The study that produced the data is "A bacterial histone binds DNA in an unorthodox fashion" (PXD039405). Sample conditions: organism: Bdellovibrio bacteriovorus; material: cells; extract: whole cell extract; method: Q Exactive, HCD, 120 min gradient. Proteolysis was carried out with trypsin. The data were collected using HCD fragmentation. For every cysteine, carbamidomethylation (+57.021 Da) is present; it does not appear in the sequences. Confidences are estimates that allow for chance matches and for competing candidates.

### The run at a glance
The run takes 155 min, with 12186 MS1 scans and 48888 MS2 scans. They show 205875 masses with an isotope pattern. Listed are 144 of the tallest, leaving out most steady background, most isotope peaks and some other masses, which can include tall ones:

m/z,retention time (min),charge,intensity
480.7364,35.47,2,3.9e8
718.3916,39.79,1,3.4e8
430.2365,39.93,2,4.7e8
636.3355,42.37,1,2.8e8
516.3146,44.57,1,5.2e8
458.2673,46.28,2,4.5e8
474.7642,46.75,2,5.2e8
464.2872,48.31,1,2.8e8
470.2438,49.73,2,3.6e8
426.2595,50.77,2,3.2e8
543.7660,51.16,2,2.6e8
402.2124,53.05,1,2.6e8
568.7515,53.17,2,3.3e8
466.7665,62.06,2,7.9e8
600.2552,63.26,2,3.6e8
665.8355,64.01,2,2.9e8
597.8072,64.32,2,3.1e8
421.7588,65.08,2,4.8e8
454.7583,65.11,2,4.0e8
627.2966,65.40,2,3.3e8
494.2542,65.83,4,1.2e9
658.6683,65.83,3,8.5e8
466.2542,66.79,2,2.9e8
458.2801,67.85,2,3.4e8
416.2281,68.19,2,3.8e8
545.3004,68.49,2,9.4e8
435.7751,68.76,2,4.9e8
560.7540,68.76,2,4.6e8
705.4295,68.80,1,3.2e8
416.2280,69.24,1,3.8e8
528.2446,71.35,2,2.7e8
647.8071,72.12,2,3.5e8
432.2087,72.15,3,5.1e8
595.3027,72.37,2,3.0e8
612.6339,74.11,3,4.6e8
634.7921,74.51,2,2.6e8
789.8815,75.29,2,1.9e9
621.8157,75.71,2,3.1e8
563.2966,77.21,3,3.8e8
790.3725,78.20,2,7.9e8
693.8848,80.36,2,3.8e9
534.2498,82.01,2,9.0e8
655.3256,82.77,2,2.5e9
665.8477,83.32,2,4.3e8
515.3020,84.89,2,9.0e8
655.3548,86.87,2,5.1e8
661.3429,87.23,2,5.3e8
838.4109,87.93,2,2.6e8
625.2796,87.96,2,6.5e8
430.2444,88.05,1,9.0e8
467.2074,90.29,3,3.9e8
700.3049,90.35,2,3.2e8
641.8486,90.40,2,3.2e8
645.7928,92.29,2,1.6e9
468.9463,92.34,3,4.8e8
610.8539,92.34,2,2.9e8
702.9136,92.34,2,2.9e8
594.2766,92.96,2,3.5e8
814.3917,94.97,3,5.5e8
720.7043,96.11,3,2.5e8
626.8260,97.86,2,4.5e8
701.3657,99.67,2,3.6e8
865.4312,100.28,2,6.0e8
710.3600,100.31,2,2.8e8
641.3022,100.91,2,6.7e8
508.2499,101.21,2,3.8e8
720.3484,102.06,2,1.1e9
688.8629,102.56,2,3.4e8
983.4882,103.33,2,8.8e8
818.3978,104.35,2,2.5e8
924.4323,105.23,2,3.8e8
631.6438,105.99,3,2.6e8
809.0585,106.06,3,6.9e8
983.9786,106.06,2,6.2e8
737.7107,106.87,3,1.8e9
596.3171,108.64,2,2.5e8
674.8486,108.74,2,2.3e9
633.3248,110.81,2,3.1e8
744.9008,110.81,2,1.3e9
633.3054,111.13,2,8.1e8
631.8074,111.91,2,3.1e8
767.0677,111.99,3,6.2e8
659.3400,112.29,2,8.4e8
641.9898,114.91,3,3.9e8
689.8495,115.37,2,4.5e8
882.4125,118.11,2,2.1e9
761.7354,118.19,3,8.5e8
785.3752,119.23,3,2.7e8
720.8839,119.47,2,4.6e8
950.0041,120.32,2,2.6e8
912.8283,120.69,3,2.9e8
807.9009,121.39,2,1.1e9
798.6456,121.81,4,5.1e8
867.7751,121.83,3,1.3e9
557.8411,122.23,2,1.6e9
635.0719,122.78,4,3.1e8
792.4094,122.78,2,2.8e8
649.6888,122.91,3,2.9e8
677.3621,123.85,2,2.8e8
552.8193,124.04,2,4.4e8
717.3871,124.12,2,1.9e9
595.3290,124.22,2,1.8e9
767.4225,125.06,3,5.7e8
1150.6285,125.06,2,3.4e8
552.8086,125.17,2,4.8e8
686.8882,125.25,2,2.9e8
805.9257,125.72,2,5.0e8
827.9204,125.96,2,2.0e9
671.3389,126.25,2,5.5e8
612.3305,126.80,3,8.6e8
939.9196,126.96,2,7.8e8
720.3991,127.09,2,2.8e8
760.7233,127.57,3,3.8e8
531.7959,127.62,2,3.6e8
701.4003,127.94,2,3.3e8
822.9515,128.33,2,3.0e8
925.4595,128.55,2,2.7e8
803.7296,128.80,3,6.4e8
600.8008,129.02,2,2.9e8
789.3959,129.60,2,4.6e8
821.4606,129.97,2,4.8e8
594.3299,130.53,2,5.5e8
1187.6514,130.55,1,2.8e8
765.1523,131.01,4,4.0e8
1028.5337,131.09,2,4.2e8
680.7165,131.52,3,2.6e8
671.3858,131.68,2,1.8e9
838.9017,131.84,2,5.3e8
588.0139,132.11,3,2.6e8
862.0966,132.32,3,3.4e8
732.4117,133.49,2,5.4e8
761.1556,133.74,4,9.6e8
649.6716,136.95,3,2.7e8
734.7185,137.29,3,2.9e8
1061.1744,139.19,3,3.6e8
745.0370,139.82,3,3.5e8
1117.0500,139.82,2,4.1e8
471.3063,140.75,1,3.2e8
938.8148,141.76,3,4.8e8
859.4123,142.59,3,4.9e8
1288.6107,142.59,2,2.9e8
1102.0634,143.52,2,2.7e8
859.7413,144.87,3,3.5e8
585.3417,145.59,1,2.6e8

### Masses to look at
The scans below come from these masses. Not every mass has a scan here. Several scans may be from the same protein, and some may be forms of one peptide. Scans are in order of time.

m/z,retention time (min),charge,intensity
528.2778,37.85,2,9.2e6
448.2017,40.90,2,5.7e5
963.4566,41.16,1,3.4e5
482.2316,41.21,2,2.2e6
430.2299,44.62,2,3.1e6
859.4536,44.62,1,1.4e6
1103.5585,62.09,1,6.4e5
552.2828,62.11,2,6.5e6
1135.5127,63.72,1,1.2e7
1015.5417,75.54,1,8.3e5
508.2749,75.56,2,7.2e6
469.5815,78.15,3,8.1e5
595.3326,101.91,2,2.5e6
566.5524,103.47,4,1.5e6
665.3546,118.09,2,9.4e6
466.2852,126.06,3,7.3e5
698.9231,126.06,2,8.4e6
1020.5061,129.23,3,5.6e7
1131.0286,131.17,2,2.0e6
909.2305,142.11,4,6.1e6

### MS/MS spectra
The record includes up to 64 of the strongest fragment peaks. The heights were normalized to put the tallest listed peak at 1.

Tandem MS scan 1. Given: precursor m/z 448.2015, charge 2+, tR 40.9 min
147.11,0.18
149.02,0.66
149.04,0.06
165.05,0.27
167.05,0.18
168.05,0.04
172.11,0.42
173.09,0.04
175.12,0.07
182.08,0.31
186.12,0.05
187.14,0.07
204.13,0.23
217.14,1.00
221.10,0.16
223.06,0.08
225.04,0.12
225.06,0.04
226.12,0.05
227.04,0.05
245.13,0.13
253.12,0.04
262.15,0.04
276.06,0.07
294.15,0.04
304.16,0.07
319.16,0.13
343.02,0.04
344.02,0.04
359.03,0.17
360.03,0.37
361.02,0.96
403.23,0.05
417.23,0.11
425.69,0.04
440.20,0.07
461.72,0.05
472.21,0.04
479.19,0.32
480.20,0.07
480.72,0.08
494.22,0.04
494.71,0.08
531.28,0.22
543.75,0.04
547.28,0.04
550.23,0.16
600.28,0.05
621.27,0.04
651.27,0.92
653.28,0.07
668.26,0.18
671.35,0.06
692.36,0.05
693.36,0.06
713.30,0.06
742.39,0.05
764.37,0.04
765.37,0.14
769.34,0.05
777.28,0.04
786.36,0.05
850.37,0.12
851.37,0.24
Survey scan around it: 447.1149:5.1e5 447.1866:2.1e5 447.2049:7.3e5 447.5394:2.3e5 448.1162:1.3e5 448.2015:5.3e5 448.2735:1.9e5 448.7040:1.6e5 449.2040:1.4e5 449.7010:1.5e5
Assigned peaks: 147.11: y1, 186.12: y2-H2O, 204.13: y2, 217.14: a2, 245.13: b2, 319.16: y3, 479.19: y4, 550.23: y5, 651.27: y6
ID: MITACDGK (prob. 0.90)

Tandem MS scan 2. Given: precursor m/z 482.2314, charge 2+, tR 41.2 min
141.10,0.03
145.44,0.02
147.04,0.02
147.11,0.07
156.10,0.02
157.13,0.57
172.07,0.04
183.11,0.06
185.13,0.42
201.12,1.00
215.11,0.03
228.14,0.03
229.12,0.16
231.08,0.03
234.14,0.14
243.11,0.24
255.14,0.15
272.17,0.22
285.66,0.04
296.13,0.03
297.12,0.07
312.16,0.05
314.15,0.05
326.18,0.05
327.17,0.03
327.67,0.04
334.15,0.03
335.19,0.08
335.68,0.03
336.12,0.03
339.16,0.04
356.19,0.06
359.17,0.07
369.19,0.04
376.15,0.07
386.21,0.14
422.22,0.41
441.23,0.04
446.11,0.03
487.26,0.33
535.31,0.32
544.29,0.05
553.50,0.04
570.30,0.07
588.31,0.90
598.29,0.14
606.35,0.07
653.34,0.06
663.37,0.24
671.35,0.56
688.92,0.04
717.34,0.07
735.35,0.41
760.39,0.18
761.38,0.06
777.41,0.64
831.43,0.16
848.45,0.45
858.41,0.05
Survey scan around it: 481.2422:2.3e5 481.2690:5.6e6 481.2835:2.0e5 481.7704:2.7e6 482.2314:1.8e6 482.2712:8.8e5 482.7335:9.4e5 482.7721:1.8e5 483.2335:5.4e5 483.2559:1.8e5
Assigned peaks: 201.12: a2, 229.12: b2, 255.14: y2-NH3, 272.17: y2, 285.66: y5-H2O++, 312.16: b3-CH4SO, 359.17: y6-H2O++, 369.19: y3-NH3, 376.15: b3, 386.21: y3, 487.26: y4, 570.30: y5-H2O, 588.31: y5, 671.35: y6-CH4SO, 717.34: y6-H2O, 735.35: y6
ID: DLM[+15.9949]TTNPR (prob. 0.99)
Likely also present: IANGAISTSK (2+), giving 147.11: y1, 185.13: b2, 234.14: y2, 335.19: y3, 356.19: b4, 422.22: y4, 535.31: y5, 663.37: y7, 777.41: y8, 848.45: y9

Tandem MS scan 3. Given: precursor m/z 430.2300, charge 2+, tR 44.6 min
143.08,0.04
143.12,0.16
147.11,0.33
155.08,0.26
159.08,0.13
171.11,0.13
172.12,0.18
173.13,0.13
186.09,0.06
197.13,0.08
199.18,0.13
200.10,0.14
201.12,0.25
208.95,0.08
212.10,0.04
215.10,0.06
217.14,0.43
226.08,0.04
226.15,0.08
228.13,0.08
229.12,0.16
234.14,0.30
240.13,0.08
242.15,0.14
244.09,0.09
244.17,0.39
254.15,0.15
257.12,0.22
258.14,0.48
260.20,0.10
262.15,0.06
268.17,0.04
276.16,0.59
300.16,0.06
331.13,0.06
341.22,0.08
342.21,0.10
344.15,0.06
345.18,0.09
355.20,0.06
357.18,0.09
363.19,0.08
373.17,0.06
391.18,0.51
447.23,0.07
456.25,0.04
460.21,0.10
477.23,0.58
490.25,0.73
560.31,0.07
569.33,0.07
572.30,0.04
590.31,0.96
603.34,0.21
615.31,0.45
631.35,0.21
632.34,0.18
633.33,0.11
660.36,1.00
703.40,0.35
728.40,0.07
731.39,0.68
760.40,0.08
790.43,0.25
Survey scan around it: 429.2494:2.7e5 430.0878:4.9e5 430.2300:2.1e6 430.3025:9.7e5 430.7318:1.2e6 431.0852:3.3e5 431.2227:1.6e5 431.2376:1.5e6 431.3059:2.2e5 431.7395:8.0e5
Assigned peaks: 147.11: y1, 200.10: b3, 242.15: internal AGI, 257.12: b4, 258.14: y2-H2O, 276.16: y2, 341.22: internal AGIV, 344.15: internal VDE, 373.17: y3-H2O, 391.18: y3, 490.25: y4, 603.34: y5, 660.36: y6, 731.39: y7
ID: GAAGIVDEK (prob. 0.99)

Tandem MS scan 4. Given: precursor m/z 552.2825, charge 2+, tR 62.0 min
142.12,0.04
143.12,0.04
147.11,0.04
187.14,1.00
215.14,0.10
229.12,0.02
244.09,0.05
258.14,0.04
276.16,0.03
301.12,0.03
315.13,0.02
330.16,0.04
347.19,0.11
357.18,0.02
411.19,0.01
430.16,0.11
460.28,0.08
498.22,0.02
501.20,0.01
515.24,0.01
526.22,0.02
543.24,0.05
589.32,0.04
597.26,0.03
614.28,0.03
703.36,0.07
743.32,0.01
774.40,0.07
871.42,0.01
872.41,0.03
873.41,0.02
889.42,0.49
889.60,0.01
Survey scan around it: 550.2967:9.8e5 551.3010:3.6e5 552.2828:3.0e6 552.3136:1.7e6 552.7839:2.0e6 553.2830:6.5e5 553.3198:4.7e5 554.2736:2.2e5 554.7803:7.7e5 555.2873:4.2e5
Assigned peaks: 147.11: y1, 187.14: a2, 215.14: b2, 229.12: internal ID, 244.09: internal NE, 258.14: y2-H2O, 276.16: y2, 301.12: internal DAN, 315.13: internal ANE, 330.16: b3, 347.19: y3, 357.18: internal NEL, 430.16: internal DANE, 460.28: y4, 498.22: b5-NH3, 515.24: b5, 589.32: y5, 703.36: y6, 774.40: y7, 871.42: y8-H2O, 889.42: y8
ID: TIDANELAEK (prob. 0.99)

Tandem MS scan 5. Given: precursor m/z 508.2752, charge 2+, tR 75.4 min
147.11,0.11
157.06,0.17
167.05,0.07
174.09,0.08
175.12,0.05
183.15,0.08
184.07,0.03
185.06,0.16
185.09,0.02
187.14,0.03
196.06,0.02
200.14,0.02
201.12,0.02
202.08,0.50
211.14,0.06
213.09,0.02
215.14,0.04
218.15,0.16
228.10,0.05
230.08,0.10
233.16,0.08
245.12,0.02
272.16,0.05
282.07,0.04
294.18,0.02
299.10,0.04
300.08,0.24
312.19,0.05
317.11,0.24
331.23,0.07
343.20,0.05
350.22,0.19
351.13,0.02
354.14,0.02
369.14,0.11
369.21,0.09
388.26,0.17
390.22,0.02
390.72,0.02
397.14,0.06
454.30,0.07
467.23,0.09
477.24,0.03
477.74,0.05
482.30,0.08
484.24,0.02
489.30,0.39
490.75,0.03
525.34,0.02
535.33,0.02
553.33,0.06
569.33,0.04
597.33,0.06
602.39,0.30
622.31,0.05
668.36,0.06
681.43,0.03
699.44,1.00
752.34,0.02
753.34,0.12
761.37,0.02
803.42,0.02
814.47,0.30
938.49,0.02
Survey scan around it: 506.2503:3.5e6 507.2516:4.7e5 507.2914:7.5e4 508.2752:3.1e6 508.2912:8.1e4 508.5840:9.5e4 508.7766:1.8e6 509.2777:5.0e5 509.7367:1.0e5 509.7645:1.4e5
Assigned peaks: 147.11: y1, 174.09: a2, 183.15: internal PL-CO, 184.07: b2-H2O, 185.06: b2-NH3, 185.09: internal DP-CO, 187.14: internal LT-CO, 200.14: y2-H2O, 201.12: y2-NH3, 202.08: b2, 211.14: internal PL, 213.09: internal DP, 215.14: internal LT, 218.15: y2, 230.08: internal ND, 272.16: internal LTG, 294.18: internal PLT-H2O, 299.10: b3-H2O, 300.08: b3-NH3, 312.19: internal PLT, 317.11: b3, 331.23: y3, 343.20: internal TGLA, 350.22: y7++, 369.21: internal PLTG, 388.26: y4, 397.14: b4-NH3, 482.30: internal PLTGL, 489.30: y5, 553.33: internal PLTGLA, 602.39: y6, 681.43: y7-H2O, 699.44: y7, 814.47: y8
ID: SNDPLTGLAK (prob. 0.99)

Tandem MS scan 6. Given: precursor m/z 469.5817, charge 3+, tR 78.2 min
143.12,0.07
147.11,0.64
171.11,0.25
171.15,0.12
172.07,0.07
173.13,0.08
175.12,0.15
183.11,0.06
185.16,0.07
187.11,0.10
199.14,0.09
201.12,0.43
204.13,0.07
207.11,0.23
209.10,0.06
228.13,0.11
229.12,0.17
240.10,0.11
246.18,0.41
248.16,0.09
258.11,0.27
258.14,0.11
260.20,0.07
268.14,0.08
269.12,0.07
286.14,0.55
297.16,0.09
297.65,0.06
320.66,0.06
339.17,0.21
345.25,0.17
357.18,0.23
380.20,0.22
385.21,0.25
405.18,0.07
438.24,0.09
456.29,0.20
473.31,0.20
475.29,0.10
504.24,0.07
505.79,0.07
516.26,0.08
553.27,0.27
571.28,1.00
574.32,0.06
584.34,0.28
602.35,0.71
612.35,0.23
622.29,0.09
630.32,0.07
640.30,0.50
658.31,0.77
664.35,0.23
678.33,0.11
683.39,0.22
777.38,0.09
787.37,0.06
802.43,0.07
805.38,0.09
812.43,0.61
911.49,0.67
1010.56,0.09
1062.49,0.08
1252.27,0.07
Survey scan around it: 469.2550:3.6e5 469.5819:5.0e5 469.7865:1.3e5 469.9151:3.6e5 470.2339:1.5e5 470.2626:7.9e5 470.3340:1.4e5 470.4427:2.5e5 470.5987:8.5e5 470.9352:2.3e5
Assigned peaks: 147.11: y1, 171.15: internal VV-CO, 173.13: y3++, 199.14: internal VV, 228.13: internal QV, 240.10: internal EQ-H2O, 246.18: y2, 258.11: internal EQ, 268.14: b2-H2O, 269.12: b2-NH3, 286.14: b5++, 320.66: b6-H2O++, 339.17: internal EQV-H2O, 345.25: y3, 357.18: internal EQV, 405.18: internal FEQ, 438.24: b4-H2O, 456.29: y4-NH3, 473.31: y4, 504.24: internal FEQV, 553.27: b5-H2O, 571.28: b5, 584.34: y5-H2O, 602.35: y5, 622.29: b11-NH3++, 630.32: a6, 640.30: b6-H2O, 658.31: b6, 777.38: a7, 787.37: b7-H2O, 805.38: b7, 1062.49: b9
ID: ERLGDSFEQVVK (prob. 0.99)
Likely also present: LGDIVVEAHNITK (3+), giving 171.11: b2, 248.16: y2, 612.35: y5, 683.39: y6, 812.43: y7, 911.49: y8, 1010.56: y9

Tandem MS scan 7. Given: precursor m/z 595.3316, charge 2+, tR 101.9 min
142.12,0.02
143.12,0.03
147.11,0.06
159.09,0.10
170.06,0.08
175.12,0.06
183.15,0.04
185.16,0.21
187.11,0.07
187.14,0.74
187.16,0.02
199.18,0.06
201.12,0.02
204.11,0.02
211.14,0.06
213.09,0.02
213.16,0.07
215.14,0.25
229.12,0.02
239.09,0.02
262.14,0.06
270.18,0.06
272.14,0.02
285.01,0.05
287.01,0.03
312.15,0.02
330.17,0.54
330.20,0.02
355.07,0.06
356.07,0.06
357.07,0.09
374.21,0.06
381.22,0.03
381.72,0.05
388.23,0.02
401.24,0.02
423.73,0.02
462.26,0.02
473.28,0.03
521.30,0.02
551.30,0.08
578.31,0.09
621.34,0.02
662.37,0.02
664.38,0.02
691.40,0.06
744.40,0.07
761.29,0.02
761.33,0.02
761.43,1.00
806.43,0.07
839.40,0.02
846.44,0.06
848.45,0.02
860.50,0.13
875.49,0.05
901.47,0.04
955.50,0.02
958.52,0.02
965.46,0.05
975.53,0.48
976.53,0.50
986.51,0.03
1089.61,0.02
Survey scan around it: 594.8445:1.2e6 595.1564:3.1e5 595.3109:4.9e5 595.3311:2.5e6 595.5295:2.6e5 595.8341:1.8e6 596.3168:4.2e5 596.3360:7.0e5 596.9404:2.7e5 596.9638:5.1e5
Assigned peaks: 175.12: y1, 183.15: internal PL-CO, 187.14: a2, 201.12: internal ID-CO, 211.14: internal PL, 215.14: b2, 229.12: internal ID, 272.14: y2-NH3, 312.15: b3-H2O, 330.17: b3, 374.21: internal PLY, 381.22: y6++, 388.23: y3, 473.28: internal VPLY, 664.38: y5, 744.40: y6-NH3, 761.43: y6, 860.50: y7, 975.53: y8
ID: TIDVPLYVNR (prob. 0.99)
Likely also present: VIGLDIGSSSIK (2+), giving 147.11: y1, 213.16: b2, 270.18: b3, 521.30: y5, 578.31: y6, 691.40: y7, 806.43: y8, 976.53: y10, 1089.61: y11

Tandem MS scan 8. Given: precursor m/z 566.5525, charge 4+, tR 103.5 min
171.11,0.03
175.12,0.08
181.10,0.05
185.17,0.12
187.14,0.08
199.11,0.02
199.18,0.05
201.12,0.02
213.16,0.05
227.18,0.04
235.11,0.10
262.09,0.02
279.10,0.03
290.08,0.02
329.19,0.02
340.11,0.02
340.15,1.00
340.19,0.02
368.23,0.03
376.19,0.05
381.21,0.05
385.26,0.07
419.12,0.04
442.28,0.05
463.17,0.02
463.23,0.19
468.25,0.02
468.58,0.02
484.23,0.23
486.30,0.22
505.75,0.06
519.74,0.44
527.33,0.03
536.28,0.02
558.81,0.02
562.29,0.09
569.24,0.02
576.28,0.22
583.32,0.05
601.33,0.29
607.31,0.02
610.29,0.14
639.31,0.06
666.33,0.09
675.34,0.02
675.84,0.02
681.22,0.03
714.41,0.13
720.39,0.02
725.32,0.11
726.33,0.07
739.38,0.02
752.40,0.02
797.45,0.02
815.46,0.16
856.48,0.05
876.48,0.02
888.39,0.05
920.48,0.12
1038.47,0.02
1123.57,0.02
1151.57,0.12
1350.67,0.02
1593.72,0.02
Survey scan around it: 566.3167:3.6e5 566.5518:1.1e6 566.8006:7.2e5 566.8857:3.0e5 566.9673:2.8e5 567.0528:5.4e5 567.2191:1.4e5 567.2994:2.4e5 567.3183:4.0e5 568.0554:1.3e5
Assigned peaks: 171.11: internal PT-CO, 175.12: y1, 181.10: internal PT-H2O, 199.11: internal PT, 201.12: internal TV, 368.23: y3-NH3, 385.26: y3, 484.23: b9++, 486.30: y4, 519.74: b10++, 562.29: prec-NH3++++, 576.28: b11++, 583.32: y5-H2O, 601.33: y5, 666.33: b13-H2O++, 675.34: b13++, 675.84: b13++ isotope, 714.41: y6, 797.45: y7-H2O, 815.46: y7, 1038.47: b10, 1123.57: a11, 1151.57: b11
ID: VRDVMHGGDALPTVTLDTPIR (prob. 0.99)

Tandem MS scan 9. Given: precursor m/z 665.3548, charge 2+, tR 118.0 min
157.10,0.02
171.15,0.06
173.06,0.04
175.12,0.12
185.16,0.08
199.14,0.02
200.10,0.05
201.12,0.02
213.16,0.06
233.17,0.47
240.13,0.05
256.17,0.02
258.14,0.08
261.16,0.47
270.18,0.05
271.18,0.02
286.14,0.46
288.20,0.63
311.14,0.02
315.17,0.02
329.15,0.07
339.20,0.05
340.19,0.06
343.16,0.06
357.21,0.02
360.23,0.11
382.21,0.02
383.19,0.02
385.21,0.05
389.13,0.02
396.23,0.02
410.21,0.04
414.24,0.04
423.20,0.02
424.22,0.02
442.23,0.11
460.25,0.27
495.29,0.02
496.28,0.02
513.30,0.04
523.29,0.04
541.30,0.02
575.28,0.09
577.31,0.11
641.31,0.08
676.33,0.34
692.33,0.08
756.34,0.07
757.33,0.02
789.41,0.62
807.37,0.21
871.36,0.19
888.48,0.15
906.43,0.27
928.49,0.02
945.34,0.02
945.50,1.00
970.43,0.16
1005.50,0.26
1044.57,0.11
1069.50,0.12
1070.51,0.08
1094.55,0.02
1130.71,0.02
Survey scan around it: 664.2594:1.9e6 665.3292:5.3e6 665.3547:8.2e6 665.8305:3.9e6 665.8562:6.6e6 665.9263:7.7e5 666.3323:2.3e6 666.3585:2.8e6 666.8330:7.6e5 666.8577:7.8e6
Assigned peaks: 157.10: internal VG, 173.06: b2, 175.12: y1, 185.16: internal LV-CO, 213.16: internal LV, 256.17: internal VGV, 258.14: a3, 270.18: internal LVG, 271.18: y2-NH3, 286.14: b3, 288.20: y2, 357.21: a4, 385.21: b4, 389.13: internal TDGD, 414.24: a5, 424.22: b5-H2O, 442.23: b5, 460.25: y4, 513.30: a6, 523.29: b6-H2O, 541.30: b6, 575.28: y5, 676.33: y6, 789.41: y7, 888.48: y8, 945.50: y9, 1044.57: y10
ID: GDLVGVITDGDIR (prob. 0.99)
Likely also present: FLVVDDFATM[+15.9949]R (2+), giving 261.16: b2, 360.23: b3, 423.20: y3, 641.31: y5, 756.34: y6, 871.36: y7, 970.43: y8, 1069.50: y9

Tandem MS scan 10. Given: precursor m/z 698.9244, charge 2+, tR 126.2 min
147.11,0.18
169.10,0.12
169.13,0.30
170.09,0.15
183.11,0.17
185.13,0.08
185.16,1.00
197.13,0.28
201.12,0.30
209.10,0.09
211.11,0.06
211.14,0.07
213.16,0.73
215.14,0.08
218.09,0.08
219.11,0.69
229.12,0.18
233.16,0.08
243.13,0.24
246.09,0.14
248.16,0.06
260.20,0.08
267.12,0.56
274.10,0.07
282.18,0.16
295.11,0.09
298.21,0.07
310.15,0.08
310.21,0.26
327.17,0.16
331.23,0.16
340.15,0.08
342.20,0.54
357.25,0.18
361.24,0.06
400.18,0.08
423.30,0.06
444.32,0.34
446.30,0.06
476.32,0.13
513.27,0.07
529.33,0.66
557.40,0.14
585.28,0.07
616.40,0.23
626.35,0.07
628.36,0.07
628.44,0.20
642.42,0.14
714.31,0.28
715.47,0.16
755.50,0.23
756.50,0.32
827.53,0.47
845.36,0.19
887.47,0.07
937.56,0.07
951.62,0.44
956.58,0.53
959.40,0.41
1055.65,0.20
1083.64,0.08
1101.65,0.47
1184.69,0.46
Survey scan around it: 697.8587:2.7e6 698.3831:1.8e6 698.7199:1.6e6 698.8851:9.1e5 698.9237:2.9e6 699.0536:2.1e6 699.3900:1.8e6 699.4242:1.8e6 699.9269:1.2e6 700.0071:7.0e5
Assigned peaks: 147.11: y1, 185.16: a2, 213.16: b2, 260.20: y2, 298.21: internal AIL, 331.23: y3, 342.20: b3, 400.18: internal EAQA, 444.32: y4, 557.40: y5, 628.44: y6, 756.50: y7, 827.53: y8, 956.58: y9, 1055.65: y10, 1184.69: y11
ID: VLEVEAQAILALK (prob. 0.99)
Likely also present: YMSDALVGLSLVK (2+), giving 295.11: b2, 446.30: y4, 616.40: y6, 715.47: y7, 1101.65: y11

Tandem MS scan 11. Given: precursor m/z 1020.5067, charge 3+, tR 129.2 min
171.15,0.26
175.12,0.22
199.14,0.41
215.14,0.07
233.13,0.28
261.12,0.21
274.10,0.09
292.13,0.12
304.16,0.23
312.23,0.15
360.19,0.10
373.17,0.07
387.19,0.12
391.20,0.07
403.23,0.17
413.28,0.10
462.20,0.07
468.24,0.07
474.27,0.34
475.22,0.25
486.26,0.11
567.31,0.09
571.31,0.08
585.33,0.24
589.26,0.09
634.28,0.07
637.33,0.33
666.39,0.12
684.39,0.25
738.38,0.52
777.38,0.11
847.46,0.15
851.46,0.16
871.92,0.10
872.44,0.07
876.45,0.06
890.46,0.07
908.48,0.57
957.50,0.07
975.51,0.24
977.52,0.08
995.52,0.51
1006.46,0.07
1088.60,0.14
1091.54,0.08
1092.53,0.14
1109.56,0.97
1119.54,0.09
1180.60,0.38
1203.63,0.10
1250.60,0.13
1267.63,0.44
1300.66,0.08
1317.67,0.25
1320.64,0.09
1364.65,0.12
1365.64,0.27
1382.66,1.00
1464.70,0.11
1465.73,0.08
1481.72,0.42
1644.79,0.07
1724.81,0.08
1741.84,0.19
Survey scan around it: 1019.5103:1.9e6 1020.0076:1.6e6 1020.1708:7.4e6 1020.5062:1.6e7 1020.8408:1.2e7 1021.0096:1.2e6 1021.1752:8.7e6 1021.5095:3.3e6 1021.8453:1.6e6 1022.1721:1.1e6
Assigned peaks: none made
ID: no confident match

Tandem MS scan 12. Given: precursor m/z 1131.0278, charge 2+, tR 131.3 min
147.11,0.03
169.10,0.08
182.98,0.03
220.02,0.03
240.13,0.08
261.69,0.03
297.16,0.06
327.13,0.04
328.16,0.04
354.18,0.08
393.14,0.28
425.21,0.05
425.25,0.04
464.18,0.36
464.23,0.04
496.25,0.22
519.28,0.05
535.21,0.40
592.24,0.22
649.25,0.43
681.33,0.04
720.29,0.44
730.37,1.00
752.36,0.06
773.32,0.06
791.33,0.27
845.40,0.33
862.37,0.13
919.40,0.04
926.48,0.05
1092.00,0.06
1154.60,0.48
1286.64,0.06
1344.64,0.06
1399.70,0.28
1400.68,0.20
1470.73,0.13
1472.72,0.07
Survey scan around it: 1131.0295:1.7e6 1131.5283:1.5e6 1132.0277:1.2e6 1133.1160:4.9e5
Assigned peaks: none made
ID: unknown

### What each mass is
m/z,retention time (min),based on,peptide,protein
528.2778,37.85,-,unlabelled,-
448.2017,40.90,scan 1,MITACDGK,kpsF
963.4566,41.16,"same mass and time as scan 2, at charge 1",DLM[+15.9949]TTNPR,kpsF
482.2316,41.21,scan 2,DLM[+15.9949]TTNPR,kpsF
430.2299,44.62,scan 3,GAAGIVDEK,kpsF
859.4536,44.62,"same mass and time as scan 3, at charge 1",GAAGIVDEK,kpsF
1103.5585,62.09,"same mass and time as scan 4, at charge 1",TIDANELAEK,kpsF
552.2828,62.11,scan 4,TIDANELAEK,kpsF
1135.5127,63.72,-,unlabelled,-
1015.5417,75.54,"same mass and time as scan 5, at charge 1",SNDPLTGLAK,kpsF
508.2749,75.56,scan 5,SNDPLTGLAK,kpsF
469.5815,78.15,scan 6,ERLGDSFEQVVK,kpsF
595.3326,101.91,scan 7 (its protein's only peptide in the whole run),TIDVPLYVNR,Uncharacterized protein (Q6MH57) (rests on one peptide)
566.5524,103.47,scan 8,VRDVMHGGDALPTVTLDTPIR,kpsF
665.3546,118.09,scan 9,GDLVGVITDGDIR,kpsF
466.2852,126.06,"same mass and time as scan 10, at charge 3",VLEVEAQAILALK,kpsF
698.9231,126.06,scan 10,VLEVEAQAILALK,kpsF
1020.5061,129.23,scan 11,unlabelled,-
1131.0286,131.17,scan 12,unlabelled,-
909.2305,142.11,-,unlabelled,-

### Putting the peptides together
- Scans 1, 2, 3, 4, 5, 6, 8, 9 and 10: 9 peptides of Polysialic acid capsule expression protein (kpsF, Q6MPN9). These scans cover residues 11-43, 198-218, 231-252 and 258-285 of its 326 residues.